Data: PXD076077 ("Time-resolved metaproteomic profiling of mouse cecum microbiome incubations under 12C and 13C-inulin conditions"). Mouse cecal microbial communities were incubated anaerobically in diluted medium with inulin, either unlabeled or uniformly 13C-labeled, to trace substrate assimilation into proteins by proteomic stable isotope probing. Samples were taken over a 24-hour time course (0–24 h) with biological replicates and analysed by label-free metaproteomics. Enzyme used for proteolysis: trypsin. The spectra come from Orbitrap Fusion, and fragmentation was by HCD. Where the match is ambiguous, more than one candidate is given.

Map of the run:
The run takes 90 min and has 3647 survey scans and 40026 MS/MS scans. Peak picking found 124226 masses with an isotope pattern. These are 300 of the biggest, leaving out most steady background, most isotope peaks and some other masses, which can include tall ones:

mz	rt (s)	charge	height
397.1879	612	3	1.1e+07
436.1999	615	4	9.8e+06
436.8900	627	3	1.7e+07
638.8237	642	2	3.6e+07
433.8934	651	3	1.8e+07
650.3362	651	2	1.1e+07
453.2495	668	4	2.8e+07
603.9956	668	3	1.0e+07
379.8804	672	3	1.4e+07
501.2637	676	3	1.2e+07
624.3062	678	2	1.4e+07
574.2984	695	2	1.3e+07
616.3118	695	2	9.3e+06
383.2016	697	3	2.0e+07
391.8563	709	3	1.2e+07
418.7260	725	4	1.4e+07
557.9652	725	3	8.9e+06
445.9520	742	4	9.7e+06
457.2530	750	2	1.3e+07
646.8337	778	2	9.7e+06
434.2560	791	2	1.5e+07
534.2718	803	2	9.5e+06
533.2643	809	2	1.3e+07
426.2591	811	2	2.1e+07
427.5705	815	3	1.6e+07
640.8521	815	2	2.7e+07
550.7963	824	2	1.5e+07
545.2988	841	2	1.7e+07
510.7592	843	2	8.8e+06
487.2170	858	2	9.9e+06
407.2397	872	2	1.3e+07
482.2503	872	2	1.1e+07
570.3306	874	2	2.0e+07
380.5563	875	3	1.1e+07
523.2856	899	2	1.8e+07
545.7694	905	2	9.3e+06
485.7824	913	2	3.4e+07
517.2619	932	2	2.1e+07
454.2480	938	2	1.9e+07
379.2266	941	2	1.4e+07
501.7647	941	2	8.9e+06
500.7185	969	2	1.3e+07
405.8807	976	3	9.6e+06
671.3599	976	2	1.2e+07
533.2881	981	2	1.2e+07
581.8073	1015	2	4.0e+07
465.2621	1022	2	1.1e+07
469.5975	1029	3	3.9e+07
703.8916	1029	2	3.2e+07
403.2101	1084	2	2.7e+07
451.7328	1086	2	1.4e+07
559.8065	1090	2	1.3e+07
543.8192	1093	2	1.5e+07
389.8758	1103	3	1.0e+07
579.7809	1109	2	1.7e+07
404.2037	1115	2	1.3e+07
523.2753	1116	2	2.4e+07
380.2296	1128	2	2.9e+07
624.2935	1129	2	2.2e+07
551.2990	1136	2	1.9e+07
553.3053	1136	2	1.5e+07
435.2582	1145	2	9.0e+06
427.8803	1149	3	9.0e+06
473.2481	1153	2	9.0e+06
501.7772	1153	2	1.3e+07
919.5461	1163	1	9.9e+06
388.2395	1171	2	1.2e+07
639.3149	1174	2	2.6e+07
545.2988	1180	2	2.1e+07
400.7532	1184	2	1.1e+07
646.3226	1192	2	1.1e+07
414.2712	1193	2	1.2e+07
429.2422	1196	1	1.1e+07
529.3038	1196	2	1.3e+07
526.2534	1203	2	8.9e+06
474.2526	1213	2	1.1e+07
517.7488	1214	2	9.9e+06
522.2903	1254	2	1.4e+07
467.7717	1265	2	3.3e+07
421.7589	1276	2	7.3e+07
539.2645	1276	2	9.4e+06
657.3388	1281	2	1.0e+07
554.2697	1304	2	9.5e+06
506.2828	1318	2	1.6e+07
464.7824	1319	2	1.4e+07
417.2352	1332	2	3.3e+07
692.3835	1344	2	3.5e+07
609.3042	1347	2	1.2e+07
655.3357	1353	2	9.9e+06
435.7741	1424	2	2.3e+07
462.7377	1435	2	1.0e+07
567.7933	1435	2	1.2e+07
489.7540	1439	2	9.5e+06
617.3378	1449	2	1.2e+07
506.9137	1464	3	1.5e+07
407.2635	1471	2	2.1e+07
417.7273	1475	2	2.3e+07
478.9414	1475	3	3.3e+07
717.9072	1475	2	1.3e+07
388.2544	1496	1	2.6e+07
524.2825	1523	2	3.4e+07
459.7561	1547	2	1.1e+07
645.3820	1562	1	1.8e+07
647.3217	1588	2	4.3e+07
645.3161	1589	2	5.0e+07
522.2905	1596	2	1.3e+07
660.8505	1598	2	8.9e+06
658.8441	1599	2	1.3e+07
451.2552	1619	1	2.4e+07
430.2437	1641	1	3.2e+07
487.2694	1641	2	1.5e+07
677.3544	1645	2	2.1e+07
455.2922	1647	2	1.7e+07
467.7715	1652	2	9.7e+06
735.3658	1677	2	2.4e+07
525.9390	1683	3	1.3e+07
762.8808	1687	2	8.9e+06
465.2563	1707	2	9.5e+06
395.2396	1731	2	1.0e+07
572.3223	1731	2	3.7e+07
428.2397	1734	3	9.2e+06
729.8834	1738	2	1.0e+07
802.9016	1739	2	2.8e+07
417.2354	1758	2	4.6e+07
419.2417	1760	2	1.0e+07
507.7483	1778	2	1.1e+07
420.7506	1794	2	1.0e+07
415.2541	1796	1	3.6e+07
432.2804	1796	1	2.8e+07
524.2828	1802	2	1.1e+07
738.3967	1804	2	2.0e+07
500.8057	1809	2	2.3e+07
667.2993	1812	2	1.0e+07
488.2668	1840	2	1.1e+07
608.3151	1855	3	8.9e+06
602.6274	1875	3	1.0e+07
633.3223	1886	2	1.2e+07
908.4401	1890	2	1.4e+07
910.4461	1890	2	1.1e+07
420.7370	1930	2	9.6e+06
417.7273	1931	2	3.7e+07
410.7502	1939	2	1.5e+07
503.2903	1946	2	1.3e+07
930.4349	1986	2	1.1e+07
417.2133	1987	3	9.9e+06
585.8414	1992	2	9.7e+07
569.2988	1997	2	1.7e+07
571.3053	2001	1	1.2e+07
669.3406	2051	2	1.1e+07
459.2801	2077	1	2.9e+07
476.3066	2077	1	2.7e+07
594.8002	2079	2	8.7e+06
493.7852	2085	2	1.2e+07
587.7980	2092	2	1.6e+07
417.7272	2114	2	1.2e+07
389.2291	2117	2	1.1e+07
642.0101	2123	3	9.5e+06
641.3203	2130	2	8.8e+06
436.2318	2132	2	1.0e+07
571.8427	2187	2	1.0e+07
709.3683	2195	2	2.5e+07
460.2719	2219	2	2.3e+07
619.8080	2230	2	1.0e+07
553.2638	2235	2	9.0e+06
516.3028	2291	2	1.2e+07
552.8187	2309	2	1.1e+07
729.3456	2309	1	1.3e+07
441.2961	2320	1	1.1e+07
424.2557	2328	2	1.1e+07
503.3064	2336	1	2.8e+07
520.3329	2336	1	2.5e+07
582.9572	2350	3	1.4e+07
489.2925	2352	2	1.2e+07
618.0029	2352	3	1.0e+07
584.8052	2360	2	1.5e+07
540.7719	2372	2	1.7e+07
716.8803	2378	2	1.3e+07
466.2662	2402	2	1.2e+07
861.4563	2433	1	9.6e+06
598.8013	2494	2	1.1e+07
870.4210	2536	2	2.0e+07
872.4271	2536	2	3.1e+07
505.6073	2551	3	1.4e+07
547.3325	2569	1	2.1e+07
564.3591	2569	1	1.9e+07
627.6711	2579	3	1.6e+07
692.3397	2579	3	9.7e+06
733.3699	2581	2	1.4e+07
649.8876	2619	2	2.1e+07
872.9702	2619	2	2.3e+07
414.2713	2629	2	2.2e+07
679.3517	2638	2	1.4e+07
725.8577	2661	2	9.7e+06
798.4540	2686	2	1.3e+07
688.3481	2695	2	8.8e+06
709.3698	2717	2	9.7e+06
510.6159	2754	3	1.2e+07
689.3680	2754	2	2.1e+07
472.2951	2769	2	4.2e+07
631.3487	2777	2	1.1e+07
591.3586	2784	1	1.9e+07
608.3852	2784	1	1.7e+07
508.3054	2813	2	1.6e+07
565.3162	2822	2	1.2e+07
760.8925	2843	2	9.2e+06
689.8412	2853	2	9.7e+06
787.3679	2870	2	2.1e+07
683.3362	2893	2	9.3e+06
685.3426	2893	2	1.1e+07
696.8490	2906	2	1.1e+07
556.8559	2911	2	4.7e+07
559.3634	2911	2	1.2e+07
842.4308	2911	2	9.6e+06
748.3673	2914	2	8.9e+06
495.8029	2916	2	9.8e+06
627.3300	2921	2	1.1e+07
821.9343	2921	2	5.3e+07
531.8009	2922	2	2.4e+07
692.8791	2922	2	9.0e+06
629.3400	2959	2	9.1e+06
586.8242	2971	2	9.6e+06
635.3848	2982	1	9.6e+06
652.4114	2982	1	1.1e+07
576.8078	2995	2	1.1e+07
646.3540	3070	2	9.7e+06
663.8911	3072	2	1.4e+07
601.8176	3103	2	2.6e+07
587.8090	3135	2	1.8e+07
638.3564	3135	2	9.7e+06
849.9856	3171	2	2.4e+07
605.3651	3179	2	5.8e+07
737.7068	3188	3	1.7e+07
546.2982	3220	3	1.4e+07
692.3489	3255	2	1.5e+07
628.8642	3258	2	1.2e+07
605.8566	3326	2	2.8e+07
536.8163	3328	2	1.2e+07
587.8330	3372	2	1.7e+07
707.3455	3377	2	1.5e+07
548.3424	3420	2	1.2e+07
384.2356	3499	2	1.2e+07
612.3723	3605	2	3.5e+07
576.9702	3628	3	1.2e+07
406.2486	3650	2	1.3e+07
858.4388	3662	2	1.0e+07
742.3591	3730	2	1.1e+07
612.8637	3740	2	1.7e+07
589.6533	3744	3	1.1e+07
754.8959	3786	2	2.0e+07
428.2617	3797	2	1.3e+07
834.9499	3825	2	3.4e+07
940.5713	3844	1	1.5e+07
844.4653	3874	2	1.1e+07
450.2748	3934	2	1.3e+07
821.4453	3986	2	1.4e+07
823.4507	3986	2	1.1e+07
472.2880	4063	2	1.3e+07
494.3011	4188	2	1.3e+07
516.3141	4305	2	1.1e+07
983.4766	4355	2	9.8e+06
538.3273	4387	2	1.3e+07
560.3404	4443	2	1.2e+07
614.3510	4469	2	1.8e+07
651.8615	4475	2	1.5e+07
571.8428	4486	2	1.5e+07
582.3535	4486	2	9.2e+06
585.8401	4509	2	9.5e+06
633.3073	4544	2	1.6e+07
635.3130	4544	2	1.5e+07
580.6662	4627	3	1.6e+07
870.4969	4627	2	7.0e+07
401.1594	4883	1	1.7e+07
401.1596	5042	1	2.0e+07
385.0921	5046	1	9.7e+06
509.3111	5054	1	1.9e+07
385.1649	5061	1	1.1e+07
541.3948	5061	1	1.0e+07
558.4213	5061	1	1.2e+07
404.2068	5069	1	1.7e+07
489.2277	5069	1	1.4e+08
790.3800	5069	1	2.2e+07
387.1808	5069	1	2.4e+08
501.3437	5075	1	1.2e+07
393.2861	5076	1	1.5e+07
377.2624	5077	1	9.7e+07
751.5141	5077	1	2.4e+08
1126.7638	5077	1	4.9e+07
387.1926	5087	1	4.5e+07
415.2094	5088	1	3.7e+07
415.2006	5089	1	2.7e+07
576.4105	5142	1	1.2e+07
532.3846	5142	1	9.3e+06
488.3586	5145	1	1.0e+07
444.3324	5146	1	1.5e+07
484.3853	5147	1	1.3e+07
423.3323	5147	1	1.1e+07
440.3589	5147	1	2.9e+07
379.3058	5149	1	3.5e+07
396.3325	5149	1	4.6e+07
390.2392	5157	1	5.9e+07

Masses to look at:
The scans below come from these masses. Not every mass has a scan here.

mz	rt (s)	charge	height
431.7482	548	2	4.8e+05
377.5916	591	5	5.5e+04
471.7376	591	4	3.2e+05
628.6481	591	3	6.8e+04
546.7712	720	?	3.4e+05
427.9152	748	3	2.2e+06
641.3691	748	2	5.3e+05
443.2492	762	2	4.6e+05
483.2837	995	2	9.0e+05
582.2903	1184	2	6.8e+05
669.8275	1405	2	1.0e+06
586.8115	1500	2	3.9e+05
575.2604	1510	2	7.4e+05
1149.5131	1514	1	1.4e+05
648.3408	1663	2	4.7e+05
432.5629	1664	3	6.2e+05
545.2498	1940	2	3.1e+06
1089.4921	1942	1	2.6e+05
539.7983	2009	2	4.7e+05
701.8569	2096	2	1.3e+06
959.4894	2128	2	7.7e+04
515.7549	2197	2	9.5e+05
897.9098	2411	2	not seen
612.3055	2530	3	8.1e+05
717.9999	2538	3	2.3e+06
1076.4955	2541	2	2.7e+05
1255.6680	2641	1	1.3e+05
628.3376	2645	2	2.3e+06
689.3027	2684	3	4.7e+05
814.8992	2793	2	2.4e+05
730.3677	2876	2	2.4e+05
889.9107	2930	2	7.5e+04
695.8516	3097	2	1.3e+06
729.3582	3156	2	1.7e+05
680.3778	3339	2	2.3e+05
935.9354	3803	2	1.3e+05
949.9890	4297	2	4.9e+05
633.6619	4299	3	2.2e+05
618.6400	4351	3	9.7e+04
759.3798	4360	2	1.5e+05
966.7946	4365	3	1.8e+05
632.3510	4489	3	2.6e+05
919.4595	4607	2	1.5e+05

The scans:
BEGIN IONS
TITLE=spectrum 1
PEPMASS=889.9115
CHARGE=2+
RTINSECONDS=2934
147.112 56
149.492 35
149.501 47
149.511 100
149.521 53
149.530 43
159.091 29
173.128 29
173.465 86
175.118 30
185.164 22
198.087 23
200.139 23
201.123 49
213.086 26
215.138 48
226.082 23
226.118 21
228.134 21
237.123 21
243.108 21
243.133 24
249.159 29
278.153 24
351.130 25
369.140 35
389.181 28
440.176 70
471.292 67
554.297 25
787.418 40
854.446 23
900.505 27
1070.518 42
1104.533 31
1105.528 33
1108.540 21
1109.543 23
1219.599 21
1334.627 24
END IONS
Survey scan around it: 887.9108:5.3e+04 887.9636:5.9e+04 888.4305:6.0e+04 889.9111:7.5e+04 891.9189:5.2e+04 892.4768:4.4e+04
Fragment ions: 147.112 = y1, 278.153 = y2, 554.297 = y4, 854.446 = y8, 1070.518 = y10, 1334.627 = y12
Candidate: SDLETYSEGSGVIYMK (confidence 0.90)

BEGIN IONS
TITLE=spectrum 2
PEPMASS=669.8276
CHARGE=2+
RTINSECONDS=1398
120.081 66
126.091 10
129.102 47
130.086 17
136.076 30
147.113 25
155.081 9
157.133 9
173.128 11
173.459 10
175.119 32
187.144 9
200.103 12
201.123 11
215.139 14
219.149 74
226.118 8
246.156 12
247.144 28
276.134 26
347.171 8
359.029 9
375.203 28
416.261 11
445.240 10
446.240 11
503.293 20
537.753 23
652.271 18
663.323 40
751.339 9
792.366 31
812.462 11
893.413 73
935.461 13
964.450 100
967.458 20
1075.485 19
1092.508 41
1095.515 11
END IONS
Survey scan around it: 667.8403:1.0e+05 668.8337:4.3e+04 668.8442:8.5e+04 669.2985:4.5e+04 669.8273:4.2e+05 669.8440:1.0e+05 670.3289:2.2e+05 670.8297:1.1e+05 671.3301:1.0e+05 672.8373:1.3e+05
Fragment ions: 120.081 = imm(F), 175.119 = y1, 200.103 = internal QA, 219.149 = a2, 246.156 = y2, 247.144 = b2, 276.134 = internal FQ, 347.171 = internal FQA, 375.203 = b3, 416.261 = y4, 446.240 = b4, 503.293 = y5, 537.753 = y10-H2O(2+), 663.323 = y6, 792.366 = y7, 893.413 = y8, 964.450 = y9, 1075.485 = b10-H2O, 1092.508 = y10
Candidate: VFQATEC[Carbamidomethyl]SGLAR (confidence 0.99)

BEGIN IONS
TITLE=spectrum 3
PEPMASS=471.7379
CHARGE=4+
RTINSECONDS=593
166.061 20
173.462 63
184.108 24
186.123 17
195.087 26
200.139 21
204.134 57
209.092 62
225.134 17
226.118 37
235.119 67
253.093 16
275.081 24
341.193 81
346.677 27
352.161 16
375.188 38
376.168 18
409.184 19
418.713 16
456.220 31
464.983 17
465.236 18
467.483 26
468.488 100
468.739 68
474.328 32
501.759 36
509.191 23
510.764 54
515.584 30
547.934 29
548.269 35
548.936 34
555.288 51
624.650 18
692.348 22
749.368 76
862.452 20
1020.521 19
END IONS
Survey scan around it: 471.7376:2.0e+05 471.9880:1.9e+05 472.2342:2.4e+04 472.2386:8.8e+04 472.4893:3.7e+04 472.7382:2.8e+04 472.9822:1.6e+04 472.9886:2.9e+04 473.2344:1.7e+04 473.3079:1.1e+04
Fragment ions: 186.123 = y2-H2O, 195.087 = internal GH, 204.134 = y2, 225.134 = b2-H2O, 226.118 = b2-NH3, 235.119 = internal PH, 253.093 = internal DH, 275.081 = internal C[Carbamidomethyl]N, 341.193 = y3, 346.677 = y6(2+), 352.161 = internal HVD, 375.188 = y7(2+), 376.168 = b6(2+), 409.184 = internal GHVD, 456.220 = y4, 467.483 = prec-NH3(4+), 501.759 = y10-H2O(2+), 509.191 = internal PHC[Carbamidomethyl]N, 510.764 = y10(2+), 515.584 = y14(3+), 547.934 = y15(3+), 548.269 = y15(3+) isotope, 555.288 = y5, 692.348 = y6, 749.368 = y7, 862.452 = y8, 1020.521 = y10
Candidate: NKPHC[Carbamidomethyl]NIGTIGHVDHGK (confidence 0.99)

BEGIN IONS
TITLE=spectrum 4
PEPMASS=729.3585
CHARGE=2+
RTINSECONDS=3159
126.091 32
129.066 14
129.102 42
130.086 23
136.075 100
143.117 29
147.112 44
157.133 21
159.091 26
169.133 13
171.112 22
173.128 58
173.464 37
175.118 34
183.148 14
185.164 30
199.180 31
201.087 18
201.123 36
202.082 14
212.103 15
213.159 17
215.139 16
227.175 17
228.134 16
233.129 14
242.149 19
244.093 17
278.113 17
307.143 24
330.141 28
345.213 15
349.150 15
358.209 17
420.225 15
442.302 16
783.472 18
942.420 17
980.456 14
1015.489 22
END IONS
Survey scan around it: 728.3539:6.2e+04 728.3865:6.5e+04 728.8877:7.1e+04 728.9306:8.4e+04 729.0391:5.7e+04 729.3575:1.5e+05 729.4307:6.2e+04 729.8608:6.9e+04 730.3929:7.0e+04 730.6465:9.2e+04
Fragment ions: 129.102 = y1-H2O, 130.086 = y1-NH3, 136.075 = imm(Y), 147.112 = y1, 202.082 = b2, 307.143 = y2, 330.141 = b3, 420.225 = y3, 1015.489 = y8
Candidate: SNQIFLDGYIC[Carbamidomethyl]K (confidence 0.99)

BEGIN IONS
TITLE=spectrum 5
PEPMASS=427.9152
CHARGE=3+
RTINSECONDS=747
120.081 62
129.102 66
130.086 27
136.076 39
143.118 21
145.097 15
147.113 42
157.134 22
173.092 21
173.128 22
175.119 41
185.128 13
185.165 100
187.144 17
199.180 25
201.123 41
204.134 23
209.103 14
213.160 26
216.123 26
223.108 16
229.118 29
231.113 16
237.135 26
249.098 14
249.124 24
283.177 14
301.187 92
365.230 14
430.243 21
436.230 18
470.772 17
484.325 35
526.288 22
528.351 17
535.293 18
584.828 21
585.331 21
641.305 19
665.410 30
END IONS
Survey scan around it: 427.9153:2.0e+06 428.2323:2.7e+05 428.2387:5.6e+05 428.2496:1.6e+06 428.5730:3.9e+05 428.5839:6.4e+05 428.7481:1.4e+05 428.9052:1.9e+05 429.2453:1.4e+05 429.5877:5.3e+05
Fragment ions: 120.081 = imm(F), 129.102 = y1-H2O, 130.086 = y1-NH3, 147.113 = y1, 185.165 = a2, 201.123 = internal VE-CO, 204.134 = y2, 213.160 = b2, 229.118 = internal VE, 237.135 = internal HV, 283.177 = y3-H2O, 301.187 = y3, 365.230 = internal HVK, 470.772 = y8(2+), 526.288 = y9-H2O(2+), 528.351 = y5, 535.293 = y9(2+), 584.828 = y10(2+), 585.331 = y10(2+) isotope, 665.410 = y6
Candidate: IVEFQHVKPGK (confidence 0.98)

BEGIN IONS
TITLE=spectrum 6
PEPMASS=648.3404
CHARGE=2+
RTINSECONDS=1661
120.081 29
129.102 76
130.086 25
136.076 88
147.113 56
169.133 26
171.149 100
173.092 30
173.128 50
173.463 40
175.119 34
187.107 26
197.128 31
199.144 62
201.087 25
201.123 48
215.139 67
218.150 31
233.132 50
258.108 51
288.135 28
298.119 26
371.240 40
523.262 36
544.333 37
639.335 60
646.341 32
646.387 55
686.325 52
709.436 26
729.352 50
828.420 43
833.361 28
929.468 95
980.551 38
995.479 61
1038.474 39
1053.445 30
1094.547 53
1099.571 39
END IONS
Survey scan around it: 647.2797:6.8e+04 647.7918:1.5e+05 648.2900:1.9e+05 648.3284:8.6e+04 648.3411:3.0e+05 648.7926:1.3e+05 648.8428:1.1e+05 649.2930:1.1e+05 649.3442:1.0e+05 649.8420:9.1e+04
Fragment ions: 129.102 = y1-H2O, 130.086 = y1-NH3, 147.113 = y1, 201.123 = y2-NH3, 218.150 = y2, 288.135 = a2, 298.119 = b2-H2O, 639.335 = prec-H2O(2+), 709.436 = y7, 980.551 = y10
Candidate: EWAAEHVVGVAK (confidence 0.90)
Likely co-fragmented peptide: EIGYM[Oxidation]YGQYR, charge 2, m/z 648.29; its peaks: 175.119 = y1, 523.262 = y4, 686.325 = y5, 833.361 = y6, 1053.445 = y8

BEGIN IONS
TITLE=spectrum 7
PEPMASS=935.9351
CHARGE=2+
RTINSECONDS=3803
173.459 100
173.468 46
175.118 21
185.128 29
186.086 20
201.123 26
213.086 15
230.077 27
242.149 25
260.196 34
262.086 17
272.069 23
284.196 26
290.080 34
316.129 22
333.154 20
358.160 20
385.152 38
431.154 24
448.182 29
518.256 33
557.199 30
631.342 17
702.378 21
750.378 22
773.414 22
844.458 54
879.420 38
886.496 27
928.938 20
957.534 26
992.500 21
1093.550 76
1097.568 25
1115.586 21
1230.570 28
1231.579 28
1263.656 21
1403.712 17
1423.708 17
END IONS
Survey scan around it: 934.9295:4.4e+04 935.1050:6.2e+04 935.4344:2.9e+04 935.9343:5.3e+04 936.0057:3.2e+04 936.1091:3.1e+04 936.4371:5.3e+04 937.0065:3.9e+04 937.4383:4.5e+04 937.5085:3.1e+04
Fragment ions: 186.086 = b2, 260.196 = y2, 316.129 = b3-NH3, 333.154 = b3, 431.154 = b4-NH3, 448.182 = b4, 750.378 = y6, 879.420 = y7, 992.500 = y8, 1093.550 = y9, 1263.656 = y11
Candidate: QGFDC[Carbamidomethyl]GITIENFNDIK (confidence 0.99)

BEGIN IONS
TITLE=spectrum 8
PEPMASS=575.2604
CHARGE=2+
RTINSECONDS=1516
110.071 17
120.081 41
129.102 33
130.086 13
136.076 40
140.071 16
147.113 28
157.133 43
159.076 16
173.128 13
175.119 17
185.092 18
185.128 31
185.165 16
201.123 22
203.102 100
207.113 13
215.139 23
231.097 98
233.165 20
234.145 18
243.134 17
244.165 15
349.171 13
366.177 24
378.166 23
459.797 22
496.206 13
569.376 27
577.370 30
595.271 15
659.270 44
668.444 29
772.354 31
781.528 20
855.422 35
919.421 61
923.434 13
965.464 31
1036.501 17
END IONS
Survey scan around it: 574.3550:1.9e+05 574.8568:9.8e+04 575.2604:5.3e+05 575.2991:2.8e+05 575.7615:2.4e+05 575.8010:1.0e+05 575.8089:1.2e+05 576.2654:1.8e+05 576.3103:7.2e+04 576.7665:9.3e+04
Fragment ions: 120.081 = imm(F), 129.102 = y1-H2O, 130.086 = y1-NH3, 136.076 = imm(Y), 147.113 = y1, 203.102 = a2, 231.097 = b2, 234.145 = y2, 349.171 = y3, 378.166 = b3, 496.206 = y4, 595.271 = y5-CH4SO, 659.270 = y5, 772.354 = y6, 855.422 = y7-CH4SO, 919.421 = y7
Candidate: TEFLYM[Oxidation]DSK (confidence 0.99)

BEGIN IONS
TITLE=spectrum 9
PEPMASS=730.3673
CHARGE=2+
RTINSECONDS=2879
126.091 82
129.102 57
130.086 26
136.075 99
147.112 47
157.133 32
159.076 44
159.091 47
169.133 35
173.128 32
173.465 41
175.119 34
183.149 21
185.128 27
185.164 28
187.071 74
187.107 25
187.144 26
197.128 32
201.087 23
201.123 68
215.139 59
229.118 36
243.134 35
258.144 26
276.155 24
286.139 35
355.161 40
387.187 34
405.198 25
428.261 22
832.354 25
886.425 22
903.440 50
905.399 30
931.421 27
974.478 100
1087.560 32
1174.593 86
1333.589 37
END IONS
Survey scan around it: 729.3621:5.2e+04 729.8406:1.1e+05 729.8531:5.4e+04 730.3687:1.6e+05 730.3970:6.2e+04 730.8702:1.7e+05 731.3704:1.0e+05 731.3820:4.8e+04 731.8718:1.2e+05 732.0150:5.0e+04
Fragment ions: 129.102 = y1-H2O, 130.086 = y1-NH3, 147.112 = y1, 157.133 = internal LA-CO, 159.076 = a2, 173.128 = internal SL-CO, 185.128 = internal LA, 187.071 = b2, 187.107 = internal VS, 201.087 = internal AE, 201.123 = internal SL, 215.139 = internal IE-CO, 243.134 = internal IE, 258.144 = a3, 276.155 = y2, 286.139 = b3, 355.161 = b4-H2O, 387.187 = y3-H2O, 405.198 = y3, 903.440 = y7, 974.478 = y8, 1087.560 = y9, 1174.593 = y10
Candidate: DAVSLAEQQIEEK (confidence 0.99)

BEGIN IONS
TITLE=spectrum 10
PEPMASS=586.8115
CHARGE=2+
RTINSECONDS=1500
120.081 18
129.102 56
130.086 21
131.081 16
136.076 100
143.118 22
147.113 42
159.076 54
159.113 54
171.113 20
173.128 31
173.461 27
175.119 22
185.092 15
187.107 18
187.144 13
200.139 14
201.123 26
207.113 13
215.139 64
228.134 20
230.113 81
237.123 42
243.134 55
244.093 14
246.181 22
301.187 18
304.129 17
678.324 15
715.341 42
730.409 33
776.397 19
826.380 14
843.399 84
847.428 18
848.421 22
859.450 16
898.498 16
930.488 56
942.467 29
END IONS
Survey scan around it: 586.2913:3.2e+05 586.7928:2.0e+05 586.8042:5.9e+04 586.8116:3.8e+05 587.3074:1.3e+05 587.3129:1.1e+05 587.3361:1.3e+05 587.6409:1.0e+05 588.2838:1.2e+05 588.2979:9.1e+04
Fragment ions: 129.102 = y1-H2O, 130.086 = y1-NH3, 147.113 = y1, 215.139 = a2, 243.134 = b2, 730.409 = y7, 859.450 = y8, 930.488 = y9
Candidate: LEAEGAEVNLK (confidence 0.90)
Likely co-fragmented peptide: TGAVQEYTFR, charge 2, m/z 586.29; its peaks: 159.076 = b2, 175.119 = y1, 230.113 = b3, 715.341 = y5, 843.399 = y6, 942.467 = y7

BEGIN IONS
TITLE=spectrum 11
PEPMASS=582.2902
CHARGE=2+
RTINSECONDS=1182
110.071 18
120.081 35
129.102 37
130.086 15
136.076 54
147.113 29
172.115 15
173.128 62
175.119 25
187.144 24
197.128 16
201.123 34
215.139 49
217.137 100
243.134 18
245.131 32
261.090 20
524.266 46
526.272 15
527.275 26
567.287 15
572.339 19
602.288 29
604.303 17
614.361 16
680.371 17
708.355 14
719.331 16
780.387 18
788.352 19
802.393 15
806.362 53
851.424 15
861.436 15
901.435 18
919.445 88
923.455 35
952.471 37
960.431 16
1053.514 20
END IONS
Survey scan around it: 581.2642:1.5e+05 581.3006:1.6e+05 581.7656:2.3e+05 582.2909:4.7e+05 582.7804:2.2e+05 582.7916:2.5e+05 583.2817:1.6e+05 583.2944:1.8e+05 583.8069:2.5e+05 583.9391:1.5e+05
Fragment ions: 129.102 = y1-H2O, 130.086 = y1-NH3, 147.113 = y1, 217.137 = a2, 245.131 = b2, 788.352 = y8-H2O, 806.362 = y8, 901.435 = y9-H2O, 919.445 = y9
Candidate: MLLNGESSQGK (confidence 0.85)

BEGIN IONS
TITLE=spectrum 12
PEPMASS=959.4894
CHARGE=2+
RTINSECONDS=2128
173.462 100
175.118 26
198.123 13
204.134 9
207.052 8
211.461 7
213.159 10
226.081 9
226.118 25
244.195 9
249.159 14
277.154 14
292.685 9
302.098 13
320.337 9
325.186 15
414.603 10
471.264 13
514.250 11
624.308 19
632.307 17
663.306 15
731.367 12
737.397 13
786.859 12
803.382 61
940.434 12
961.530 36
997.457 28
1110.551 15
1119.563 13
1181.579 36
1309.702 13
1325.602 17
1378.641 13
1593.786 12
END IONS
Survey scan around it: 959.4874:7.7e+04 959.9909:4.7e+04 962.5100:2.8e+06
Fragment ions: 175.118 = y1, 325.186 = b3, 624.308 = b7, 731.367 = y16-H2O(2+), 737.397 = b8, 803.382 = y8, 940.434 = y9, 997.457 = y10, 1110.551 = y11, 1181.579 = y12, 1593.786 = y17
Candidate: LNPNGGAIALGHPVGASGC[Carbamidomethyl]R (confidence 0.90)

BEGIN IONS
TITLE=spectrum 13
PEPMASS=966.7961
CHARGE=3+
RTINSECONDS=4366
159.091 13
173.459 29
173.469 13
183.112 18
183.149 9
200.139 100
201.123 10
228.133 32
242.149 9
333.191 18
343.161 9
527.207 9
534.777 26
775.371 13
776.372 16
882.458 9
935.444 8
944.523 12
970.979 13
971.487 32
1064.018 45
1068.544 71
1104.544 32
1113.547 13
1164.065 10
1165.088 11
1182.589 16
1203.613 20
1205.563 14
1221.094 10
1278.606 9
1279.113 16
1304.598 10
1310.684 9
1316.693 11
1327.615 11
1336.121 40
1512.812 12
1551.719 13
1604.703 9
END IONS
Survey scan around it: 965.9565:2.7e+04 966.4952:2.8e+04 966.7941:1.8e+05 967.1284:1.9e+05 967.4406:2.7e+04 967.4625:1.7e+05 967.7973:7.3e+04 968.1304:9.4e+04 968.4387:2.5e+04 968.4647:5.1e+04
Fragment ions: 159.091 = imm(W), 183.112 = internal TV-H2O, 200.139 = a2, 201.123 = internal TV, 228.133 = b2, 333.191 = y2, 343.161 = b3, 534.777 = y9(2+), 775.371 = y6, 970.979 = y16(2+), 971.487 = y8, 1064.018 = y17(2+), 1068.544 = y9, 1104.544 = y18-H2O(2+), 1113.547 = y18(2+), 1164.065 = y19(2+), 1182.589 = y10, 1221.094 = y20(2+), 1278.606 = y21(2+), 1279.113 = y21(2+) isotope, 1310.684 = y11, 1327.615 = y22-NH3(2+), 1336.121 = y22(2+)
Candidate: NLDDNTVWWESLDKNPPVNAQEWK (confidence 0.99)

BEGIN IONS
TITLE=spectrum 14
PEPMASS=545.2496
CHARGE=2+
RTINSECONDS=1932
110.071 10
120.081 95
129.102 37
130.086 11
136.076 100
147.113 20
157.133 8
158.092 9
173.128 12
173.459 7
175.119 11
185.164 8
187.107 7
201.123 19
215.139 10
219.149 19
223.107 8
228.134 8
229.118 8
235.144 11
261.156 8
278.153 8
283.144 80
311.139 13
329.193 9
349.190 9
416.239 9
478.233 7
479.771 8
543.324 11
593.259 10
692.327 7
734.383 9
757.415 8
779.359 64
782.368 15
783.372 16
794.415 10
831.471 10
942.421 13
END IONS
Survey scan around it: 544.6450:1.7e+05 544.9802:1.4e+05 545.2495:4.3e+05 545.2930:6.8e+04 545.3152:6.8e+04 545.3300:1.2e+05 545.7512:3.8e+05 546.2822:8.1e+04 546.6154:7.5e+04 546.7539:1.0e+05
Fragment ions: 120.081 = imm(F), 129.102 = y1-H2O, 130.086 = y1-NH3, 136.076 = imm(Y), 147.113 = y1, 187.107 = internal SV, 278.153 = y2, 283.144 = a2, 311.139 = b2, 349.190 = y3, 478.233 = y4, 593.259 = y5, 692.327 = y6, 779.359 = y7, 942.421 = y8
Candidate: FYSVDEAMK (confidence 0.99)

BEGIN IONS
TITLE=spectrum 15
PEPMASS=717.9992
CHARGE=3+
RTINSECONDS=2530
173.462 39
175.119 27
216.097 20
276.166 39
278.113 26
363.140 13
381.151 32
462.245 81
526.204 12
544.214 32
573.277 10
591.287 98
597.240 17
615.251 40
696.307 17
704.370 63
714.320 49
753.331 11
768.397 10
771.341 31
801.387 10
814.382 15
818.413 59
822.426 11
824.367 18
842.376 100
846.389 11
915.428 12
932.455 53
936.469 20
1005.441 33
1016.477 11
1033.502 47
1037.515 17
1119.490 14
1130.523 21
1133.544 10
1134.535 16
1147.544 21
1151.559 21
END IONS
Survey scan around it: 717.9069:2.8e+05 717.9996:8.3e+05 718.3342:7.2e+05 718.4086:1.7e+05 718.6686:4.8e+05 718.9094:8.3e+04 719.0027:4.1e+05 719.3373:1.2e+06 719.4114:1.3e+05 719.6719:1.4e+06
Fragment ions: 175.119 = y1, 216.097 = a2, 276.166 = y2, 278.113 = internal YN, 363.140 = b3-H2O, 381.151 = b3, 462.245 = y3, 526.204 = b4-H2O, 544.214 = b4, 573.277 = y4-H2O, 591.287 = y4, 597.240 = b5-H2O, 615.251 = b5, 696.307 = b6-H2O, 704.370 = y5, 714.320 = b6, 753.331 = b7-H2O, 771.341 = b7, 801.387 = y6-NH3, 814.382 = a8, 818.413 = y6, 824.367 = b8-H2O, 842.376 = b8, 915.428 = y7-NH3, 932.455 = y7, 1005.441 = b9, 1016.477 = y8-NH3, 1033.502 = y8, 1119.490 = b10, 1130.523 = y9-NH3, 1147.544 = y9
Candidate: ENHYAVGAYNTNNLEWTR (confidence 0.99)

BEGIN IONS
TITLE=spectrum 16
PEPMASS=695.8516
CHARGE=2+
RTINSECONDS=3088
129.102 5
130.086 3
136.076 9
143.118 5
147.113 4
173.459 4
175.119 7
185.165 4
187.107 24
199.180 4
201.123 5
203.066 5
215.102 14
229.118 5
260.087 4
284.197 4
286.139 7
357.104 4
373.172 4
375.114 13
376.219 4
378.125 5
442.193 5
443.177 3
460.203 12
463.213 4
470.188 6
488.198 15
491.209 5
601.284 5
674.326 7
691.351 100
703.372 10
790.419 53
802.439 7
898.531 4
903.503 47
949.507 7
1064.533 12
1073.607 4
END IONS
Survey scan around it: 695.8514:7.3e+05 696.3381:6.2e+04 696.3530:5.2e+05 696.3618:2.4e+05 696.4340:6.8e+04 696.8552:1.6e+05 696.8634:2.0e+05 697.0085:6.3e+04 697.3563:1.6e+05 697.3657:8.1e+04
Fragment ions: 175.119 = y1, 203.066 = b2, 260.087 = internal SDG, 284.197 = internal GLI, 286.139 = internal DGL, 357.104 = b4-H2O, 373.172 = internal SDGL, 375.114 = b4, 460.203 = a5, 470.188 = b5-H2O, 488.198 = b5, 601.284 = b6, 674.326 = y7-NH3, 691.351 = y7, 790.419 = y8, 903.503 = y9, 1073.607 = y11
Candidate: DSDGLIVPGGFGTR (confidence 0.99)

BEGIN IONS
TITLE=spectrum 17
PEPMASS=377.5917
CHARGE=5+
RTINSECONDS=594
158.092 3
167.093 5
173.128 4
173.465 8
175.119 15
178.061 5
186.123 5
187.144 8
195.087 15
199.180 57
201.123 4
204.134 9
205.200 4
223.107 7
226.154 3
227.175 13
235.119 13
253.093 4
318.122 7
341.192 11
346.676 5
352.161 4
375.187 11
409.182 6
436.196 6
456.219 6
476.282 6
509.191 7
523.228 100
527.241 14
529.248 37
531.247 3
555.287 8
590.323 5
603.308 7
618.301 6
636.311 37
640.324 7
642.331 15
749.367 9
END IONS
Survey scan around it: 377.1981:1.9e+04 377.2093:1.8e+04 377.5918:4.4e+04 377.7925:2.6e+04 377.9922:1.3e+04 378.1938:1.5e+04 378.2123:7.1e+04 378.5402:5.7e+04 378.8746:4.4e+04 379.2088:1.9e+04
The same neutral mass as scan 3, at another charge and at about the same time. Shared peaks include scan 3's y2, y3, y4, y5, y6(2+), y7 and y7(2+).
Fragment ions: 186.123 = y2-H2O, 204.134 = y2, 341.192 = y3, 346.676 = y6(2+), 375.187 = y7(2+), 456.219 = y4, 555.287 = y5, 749.367 = y7
Candidate: NKPHC[Carbamidomethyl]NIGTIGHVDHGK (confidence 0.90)

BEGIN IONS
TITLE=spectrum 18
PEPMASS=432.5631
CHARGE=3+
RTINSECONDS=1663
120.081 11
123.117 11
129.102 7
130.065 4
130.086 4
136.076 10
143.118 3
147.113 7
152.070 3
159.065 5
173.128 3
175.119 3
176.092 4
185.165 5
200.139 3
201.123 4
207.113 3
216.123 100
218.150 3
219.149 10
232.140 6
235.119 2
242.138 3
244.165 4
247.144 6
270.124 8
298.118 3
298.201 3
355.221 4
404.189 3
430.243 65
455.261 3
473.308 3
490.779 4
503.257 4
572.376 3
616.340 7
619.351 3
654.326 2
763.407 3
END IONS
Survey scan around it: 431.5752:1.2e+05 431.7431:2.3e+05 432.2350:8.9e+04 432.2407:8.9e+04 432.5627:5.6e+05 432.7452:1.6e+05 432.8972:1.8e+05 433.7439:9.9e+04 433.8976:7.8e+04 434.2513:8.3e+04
Fragment ions: 129.102 = y1-H2O, 130.086 = y1-NH3, 147.113 = y1, 200.139 = y2-H2O, 201.123 = y2-NH3, 218.150 = y2, 298.118 = b2-H2O, 355.221 = y7(2+), 455.261 = y9(2+), 473.308 = y5, 490.779 = y10(2+), 572.376 = y6
Candidate: EWAAEHVVGVAK (confidence 0.90)

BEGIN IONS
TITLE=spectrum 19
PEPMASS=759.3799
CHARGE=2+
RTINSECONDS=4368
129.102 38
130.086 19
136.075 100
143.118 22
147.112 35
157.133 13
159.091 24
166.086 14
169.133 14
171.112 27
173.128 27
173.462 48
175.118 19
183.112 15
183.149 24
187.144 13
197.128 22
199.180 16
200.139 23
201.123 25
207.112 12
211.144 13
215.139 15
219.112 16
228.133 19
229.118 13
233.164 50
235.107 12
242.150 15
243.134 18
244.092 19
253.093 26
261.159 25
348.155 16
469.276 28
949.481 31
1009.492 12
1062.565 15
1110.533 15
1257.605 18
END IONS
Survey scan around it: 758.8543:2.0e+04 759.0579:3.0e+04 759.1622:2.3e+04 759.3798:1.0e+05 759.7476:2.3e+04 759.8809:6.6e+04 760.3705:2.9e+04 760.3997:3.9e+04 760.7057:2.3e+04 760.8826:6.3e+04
Fragment ions: 129.102 = y1-H2O, 130.086 = y1-NH3, 136.075 = imm(Y), 147.112 = y1, 200.139 = y2-H2O, 201.123 = y2-NH3, 1257.605 = y10
Candidate: VSAVRSYMEHHAK as its M+3 isotope (confidence 0.40)

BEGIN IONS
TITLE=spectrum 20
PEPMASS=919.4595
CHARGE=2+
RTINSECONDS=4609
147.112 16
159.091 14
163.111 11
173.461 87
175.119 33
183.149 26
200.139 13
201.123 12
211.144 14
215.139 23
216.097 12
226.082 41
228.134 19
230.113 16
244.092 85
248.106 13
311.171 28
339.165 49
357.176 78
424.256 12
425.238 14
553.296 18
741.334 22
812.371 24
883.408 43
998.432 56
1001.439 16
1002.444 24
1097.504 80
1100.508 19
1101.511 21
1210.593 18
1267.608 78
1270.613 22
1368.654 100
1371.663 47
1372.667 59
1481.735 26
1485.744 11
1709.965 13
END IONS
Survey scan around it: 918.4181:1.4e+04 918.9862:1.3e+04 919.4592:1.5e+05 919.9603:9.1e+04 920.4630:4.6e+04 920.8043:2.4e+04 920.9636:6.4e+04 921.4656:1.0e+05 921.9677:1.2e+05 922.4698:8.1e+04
Fragment ions: 175.119 = y1, 200.139 = internal NL-CO, 215.139 = internal IT, 216.097 = a2, 226.082 = b2-H2O, 228.134 = internal NL, 230.113 = internal AAS, 244.092 = b2, 339.165 = b3-H2O, 357.176 = b3, 553.296 = b5-H2O, 741.334 = y6, 812.371 = y7, 883.408 = y8, 998.432 = y9, 1097.504 = y10, 1210.593 = y11, 1267.608 = y12, 1368.654 = y13, 1481.735 = y14
Candidate: ENLITGLVDAASYNMAR (confidence 0.50); alternatively ENLLTGLVDAASYNMAR (confidence 0.50)

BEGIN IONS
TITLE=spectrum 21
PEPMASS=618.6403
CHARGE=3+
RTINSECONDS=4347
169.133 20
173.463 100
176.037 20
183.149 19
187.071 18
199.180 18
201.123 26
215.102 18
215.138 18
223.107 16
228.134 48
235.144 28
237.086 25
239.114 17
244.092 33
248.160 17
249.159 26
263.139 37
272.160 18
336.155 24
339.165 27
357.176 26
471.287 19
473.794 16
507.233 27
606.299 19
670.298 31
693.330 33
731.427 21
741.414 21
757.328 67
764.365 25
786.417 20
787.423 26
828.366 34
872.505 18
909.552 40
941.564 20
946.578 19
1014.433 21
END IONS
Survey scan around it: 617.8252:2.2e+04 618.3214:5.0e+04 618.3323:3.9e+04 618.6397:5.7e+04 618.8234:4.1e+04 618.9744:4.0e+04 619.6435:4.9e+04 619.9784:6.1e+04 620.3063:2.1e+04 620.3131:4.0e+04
Fragment ions: 244.092 = b2, 272.160 = internal ITG, 339.165 = b3-H2O, 357.176 = b3, 507.233 = y4, 606.299 = y5-CH4SO, 670.298 = y5, 693.330 = y6-CH4SO, 741.414 = b7, 757.328 = y6, 764.365 = y7-CH4SO, 828.366 = y7, 1014.433 = y9
Candidate: ENLITGLVDAASYNM[Oxidation]AR (confidence 0.50); alternatively ENLLTGLVDAASYNM[Oxidation]AR (confidence 0.50)

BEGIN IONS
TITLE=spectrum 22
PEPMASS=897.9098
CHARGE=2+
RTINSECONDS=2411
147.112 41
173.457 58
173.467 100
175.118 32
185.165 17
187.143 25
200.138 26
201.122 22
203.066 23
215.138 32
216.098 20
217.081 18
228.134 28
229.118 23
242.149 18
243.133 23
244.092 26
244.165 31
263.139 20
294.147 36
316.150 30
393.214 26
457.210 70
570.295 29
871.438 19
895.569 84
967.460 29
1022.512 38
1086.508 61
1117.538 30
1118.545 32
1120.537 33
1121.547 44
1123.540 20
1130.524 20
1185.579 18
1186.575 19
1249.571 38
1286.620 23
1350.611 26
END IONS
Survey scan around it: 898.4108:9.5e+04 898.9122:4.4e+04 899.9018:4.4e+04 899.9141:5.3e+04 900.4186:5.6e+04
Relative to scan 1, the neutral mass is about 16.00 Da heavier. Recurring here: that scan's y1. Shifted by that mass: that scan's y2 to 294.147, y4 to 570.295, y10 to 1086.508, y12 to 1350.611.
Fragment ions: 147.112 = y1, 203.066 = b2, 294.147 = y2, 316.150 = b3, 393.214 = y3-CH4SO, 457.210 = y3, 570.295 = y4, 1022.512 = y10-CH4SO, 1086.508 = y10, 1185.579 = y11-CH4SO, 1186.575 = y11-CH4SO isotope, 1249.571 = y11, 1286.620 = y12-CH4SO, 1350.611 = y12
Candidate: SDLETYSEGSGVIYM[Oxidation]K (confidence 0.99)

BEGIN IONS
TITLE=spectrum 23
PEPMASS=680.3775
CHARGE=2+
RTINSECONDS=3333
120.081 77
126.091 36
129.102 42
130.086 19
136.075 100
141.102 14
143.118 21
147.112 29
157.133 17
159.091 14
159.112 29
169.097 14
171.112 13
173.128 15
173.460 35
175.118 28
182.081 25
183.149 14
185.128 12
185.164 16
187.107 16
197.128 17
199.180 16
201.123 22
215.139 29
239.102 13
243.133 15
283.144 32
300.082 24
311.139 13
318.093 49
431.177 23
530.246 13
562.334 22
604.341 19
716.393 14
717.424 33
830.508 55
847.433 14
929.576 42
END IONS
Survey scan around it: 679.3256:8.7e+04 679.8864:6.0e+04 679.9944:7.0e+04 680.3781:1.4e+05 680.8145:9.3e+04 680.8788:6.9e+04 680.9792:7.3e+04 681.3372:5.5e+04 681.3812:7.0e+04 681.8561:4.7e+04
Fragment ions: 175.118 = y1, 300.082 = b3-H2O, 318.093 = b3, 431.177 = b4, 530.246 = b5, 604.341 = y6, 717.424 = y7, 830.508 = y8, 929.576 = y9
Candidate: DSN[Deamidated]IVIITSGIAR (confidence 0.98)

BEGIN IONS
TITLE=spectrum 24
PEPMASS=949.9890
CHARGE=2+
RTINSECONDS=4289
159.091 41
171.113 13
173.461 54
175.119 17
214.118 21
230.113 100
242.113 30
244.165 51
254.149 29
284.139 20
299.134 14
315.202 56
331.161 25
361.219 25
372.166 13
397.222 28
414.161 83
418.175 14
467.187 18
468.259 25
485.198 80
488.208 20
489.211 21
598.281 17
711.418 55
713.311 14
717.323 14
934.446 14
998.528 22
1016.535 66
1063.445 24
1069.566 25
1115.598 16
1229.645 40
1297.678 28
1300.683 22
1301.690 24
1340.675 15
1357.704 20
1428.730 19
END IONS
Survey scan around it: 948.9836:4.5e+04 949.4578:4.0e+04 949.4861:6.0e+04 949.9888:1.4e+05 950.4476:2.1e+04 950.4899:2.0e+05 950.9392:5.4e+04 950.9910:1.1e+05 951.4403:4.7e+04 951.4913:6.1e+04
Fragment ions: 159.091 = imm(W), 171.113 = b2, 175.119 = y1, 361.219 = y3, 372.166 = internal AWN, 998.528 = y10-H2O, 1016.535 = y10, 1115.598 = y11, 1229.645 = y12, 1340.675 = y13-NH3, 1357.704 = y13, 1428.730 = y14
Candidate: VAWNAQNVGDDLAALSVR (confidence 0.90)

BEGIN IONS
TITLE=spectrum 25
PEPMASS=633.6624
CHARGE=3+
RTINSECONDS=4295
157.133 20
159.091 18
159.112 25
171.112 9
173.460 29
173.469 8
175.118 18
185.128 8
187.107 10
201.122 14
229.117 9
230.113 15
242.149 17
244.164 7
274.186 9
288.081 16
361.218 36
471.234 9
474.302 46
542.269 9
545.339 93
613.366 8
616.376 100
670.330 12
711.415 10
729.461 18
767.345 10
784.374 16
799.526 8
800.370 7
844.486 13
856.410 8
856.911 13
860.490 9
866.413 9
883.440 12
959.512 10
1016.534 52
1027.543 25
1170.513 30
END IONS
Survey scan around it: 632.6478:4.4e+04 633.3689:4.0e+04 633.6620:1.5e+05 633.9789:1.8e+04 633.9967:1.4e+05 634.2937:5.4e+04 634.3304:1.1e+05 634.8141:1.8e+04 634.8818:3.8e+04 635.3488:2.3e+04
Same neutral mass as scan 24, at another charge and at about the same time. Shared peaks include that scan's b2, y1, y3 and y10.
Fragment ions: 157.133 = internal LA-CO, 159.091 = imm(W), 159.112 = internal SV-CO, 171.112 = b2, 175.118 = y1, 185.128 = internal LA, 187.107 = internal SV, 201.122 = internal LS, 229.117 = internal DL, 274.186 = y2, 288.081 = internal GDD, 361.218 = y3, 471.234 = b4, 474.302 = y4, 542.269 = b5, 545.339 = y5, 616.376 = y6, 670.330 = b6, 729.461 = y7, 767.345 = b7-NH3, 784.374 = b7, 844.486 = y8, 866.413 = b8-NH3, 883.440 = b8, 959.512 = y9, 1016.534 = y10, 1170.513 = b11
Candidate: VAWNAQNVGDDLAALSVR (confidence 0.99)

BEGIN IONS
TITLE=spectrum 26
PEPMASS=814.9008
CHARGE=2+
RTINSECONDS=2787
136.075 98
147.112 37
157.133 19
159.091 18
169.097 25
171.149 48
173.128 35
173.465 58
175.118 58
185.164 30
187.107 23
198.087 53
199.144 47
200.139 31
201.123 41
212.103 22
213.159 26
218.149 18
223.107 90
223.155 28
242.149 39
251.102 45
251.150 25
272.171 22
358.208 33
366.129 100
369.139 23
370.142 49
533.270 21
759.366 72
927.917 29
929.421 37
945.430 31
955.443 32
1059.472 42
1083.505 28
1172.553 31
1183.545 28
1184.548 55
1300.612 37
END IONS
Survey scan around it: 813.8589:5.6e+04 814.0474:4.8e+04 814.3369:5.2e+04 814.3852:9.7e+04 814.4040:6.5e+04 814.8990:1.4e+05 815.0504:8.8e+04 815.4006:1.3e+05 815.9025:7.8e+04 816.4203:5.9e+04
Fragment ions: 147.112 = y1, 159.091 = imm(W), 198.087 = b3-H2O, 200.139 = y2-H2O, 201.123 = y2-NH3, 218.149 = y2, 242.149 = internal ALG, 533.270 = y4, 759.366 = y6, 945.430 = y8, 1059.472 = y9, 1172.553 = y10, 1300.612 = y12
Candidate: GSALGALNGEPEWEAK (confidence 0.99)

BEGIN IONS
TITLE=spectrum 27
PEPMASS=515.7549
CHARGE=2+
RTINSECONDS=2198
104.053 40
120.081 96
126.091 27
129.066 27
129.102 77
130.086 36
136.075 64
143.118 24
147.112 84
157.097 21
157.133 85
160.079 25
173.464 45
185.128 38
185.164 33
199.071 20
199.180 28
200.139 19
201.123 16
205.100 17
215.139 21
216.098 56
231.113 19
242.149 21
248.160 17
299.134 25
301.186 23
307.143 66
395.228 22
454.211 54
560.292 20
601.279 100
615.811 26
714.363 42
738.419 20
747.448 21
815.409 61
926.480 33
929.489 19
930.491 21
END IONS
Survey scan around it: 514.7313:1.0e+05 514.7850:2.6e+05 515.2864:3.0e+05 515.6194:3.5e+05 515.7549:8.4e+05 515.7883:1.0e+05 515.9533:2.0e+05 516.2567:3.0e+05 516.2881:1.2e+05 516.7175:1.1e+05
Fragment ions: 120.081 = imm(F), 129.102 = y1-H2O, 130.086 = y1-NH3, 147.112 = y1, 199.071 = b2-NH3, 215.139 = internal TL, 216.098 = b2, 299.134 = b3-H2O, 307.143 = y2, 454.211 = y3, 601.279 = y4, 714.363 = y5, 815.409 = y6
Candidate: TNTLFFC[Carbamidomethyl]K (confidence 0.99)

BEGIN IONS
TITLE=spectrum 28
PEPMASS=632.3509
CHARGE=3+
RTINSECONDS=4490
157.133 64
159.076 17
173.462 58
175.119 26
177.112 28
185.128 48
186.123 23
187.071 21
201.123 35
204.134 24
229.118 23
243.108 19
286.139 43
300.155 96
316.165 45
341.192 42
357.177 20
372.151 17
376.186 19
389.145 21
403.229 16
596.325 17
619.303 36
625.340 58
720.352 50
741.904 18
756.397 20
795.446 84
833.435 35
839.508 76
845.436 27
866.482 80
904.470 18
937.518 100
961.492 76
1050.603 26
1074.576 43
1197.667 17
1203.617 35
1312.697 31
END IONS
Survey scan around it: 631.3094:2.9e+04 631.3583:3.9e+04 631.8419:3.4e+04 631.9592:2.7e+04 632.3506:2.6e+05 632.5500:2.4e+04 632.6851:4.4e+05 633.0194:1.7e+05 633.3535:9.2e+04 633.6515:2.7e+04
Fragment ions: 157.133 = a2, 159.076 = internal AD-CO, 185.128 = b2, 186.123 = y2-H2O, 187.071 = internal AD, 201.123 = internal DL-CO, 204.134 = y2, 229.118 = internal DL, 286.139 = internal DLG, 300.155 = b3, 341.192 = y3, 357.177 = internal ADLG, 376.186 = internal IDF, 625.340 = y6, 741.904 = y15(2+), 795.446 = y8, 845.436 = b8, 866.482 = y9, 937.518 = y10, 1050.603 = y11, 1197.667 = y12, 1312.697 = y13
Candidate: IADLGIDFLAAGIGNIHGK (confidence 0.99)

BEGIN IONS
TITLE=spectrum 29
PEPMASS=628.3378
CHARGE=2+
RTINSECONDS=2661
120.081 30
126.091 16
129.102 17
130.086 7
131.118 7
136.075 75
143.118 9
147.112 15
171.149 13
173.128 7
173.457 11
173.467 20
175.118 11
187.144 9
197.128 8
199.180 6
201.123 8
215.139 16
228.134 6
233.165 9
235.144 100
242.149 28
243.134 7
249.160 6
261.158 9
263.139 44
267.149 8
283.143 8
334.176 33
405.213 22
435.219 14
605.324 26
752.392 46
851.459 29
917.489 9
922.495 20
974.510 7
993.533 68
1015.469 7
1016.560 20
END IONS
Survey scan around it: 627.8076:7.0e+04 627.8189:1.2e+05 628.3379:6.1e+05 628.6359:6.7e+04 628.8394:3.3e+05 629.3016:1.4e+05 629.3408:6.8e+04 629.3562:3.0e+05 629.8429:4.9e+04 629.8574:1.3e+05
Fragment ions: 120.081 = imm(F), 129.102 = y1-H2O, 130.086 = y1-NH3, 136.075 = imm(Y), 147.112 = y1, 173.128 = internal LS-CO, 201.123 = internal LS, 235.144 = a2, 242.149 = internal VAA, 263.139 = b2, 334.176 = b3, 405.213 = b4, 435.219 = y5, 605.324 = y7, 752.392 = y8, 851.459 = y9, 922.495 = y10, 993.533 = y11
Candidate: YVAAVFGLSGSGK (confidence 0.99)

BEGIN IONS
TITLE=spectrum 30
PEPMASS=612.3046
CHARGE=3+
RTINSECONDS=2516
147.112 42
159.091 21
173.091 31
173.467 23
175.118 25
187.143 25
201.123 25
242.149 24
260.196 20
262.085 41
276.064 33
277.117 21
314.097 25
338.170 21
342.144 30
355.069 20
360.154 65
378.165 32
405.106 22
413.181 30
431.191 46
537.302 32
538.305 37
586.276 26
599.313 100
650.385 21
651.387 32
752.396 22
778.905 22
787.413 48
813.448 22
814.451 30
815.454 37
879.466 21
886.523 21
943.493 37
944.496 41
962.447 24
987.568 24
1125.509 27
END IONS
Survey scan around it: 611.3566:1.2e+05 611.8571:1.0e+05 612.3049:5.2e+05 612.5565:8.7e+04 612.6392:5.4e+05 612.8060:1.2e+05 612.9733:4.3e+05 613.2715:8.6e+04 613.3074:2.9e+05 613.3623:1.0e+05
Fragment ions: 147.112 = y1, 262.085 = b2, 778.905 = y14-NH3(2+), 787.413 = y14(2+), 886.523 = y8, 987.568 = y9
Candidate: TC[Carbamidomethyl]AYTNHTILAEALEK (confidence 0.90)

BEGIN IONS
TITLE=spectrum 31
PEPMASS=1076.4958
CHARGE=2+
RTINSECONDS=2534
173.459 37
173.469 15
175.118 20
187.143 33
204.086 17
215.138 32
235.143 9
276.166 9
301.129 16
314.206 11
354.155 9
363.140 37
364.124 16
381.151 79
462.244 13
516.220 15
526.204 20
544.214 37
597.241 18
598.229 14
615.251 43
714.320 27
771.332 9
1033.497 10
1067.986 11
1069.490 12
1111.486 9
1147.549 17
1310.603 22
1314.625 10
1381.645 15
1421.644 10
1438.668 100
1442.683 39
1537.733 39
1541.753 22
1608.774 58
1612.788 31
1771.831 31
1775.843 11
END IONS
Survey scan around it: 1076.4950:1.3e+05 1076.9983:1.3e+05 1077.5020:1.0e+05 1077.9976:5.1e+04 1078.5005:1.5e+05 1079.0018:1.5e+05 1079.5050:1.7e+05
Same neutral mass as scan 15, at another charge and at about the same time. Recurring here: that scan's b4, b5, b6, y1, y2, y3, y8 and y9.
Fragment ions: 175.118 = y1, 276.166 = y2, 301.129 = internal HY, 363.140 = b3-H2O, 364.124 = b3-NH3, 381.151 = b3, 462.244 = y3, 516.220 = a4, 526.204 = b4-H2O, 544.214 = b4, 597.241 = b5-H2O, 598.229 = b5-NH3, 615.251 = b5, 714.320 = b6, 1033.497 = y8, 1067.986 = prec-NH3(2+), 1147.549 = y9, 1310.603 = y10, 1381.645 = y11, 1421.644 = y12-NH3, 1438.668 = y12, 1537.733 = y13, 1608.774 = y14, 1771.831 = y15
Candidate: ENHYAVGAYNTNNLEWTR (confidence 0.99)

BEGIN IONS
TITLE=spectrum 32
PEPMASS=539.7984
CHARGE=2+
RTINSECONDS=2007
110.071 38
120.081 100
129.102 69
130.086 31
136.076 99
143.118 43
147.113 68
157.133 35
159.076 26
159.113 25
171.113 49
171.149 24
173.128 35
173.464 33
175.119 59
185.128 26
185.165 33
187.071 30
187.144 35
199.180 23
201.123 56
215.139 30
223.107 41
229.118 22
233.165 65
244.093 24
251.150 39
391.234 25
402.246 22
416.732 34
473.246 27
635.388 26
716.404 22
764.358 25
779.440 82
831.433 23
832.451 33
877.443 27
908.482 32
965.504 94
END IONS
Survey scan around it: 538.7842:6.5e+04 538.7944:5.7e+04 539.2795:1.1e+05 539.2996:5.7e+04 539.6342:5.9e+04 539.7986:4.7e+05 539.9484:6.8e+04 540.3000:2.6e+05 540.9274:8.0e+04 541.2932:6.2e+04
Fragment ions: 120.081 = imm(F), 143.118 = a2, 171.113 = b2, 175.119 = y1, 244.093 = internal GEG, 635.388 = y5, 779.440 = y7, 908.482 = y8, 965.504 = y9
Candidate: LGEGSTFIVR (confidence 0.99)

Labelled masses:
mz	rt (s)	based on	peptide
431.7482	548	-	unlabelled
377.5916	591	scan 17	NKPHC[Carbamidomethyl]NIGTIGHVDHGK
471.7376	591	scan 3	NKPHC[Carbamidomethyl]NIGTIGHVDHGK
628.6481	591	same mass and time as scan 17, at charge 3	NKPHC[Carbamidomethyl]NIGTIGHVDHGK
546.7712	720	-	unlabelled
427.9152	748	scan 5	IVEFQHVKPGK
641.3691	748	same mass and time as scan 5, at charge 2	IVEFQHVKPGK
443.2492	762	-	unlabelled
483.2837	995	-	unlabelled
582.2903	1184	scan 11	MLLNGESSQGK
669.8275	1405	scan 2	VFQATEC[Carbamidomethyl]SGLAR
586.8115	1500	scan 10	LEAEGAEVNLK
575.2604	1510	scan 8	TEFLYM[Oxidation]DSK
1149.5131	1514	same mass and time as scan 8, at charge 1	TEFLYM[Oxidation]DSK
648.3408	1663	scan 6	EWAAEHVVGVAK
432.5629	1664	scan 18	EWAAEHVVGVAK
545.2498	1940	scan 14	FYSVDEAMK
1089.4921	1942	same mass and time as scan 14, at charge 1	FYSVDEAMK
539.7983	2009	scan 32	LGEGSTFIVR
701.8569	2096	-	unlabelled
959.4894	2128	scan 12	LNPNGGAIALGHPVGASGC[Carbamidomethyl]R
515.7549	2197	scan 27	TNTLFFC[Carbamidomethyl]K
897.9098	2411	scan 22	SDLETYSEGSGVIYM[Oxidation]K
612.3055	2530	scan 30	TC[Carbamidomethyl]AYTNHTILAEALEK
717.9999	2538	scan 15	ENHYAVGAYNTNNLEWTR
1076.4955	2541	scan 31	ENHYAVGAYNTNNLEWTR
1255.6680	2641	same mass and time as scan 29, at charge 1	YVAAVFGLSGSGK
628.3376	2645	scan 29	YVAAVFGLSGSGK
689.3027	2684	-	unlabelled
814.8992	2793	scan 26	GSALGALNGEPEWEAK
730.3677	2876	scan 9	DAVSLAEQQIEEK
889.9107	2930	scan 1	SDLETYSEGSGVIYMK
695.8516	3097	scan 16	DSDGLIVPGGFGTR
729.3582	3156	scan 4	SNQIFLDGYIC[Carbamidomethyl]K
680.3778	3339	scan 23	DSN[Deamidated]IVIITSGIAR
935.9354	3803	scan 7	QGFDC[Carbamidomethyl]GITIENFNDIK
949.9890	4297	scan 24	VAWNAQNVGDDLAALSVR
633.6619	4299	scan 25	VAWNAQNVGDDLAALSVR
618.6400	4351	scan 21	ENLITGLVDAASYNM[Oxidation]AR (I or L uncertain)
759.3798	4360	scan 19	VSAVRSYMEHHAK as its M+3 isotope (only a guess)
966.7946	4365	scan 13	NLDDNTVWWESLDKNPPVNAQEWK
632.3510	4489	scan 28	IADLGIDFLAAGIGNIHGK
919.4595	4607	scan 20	ENLITGLVDAASYNMAR (I or L uncertain)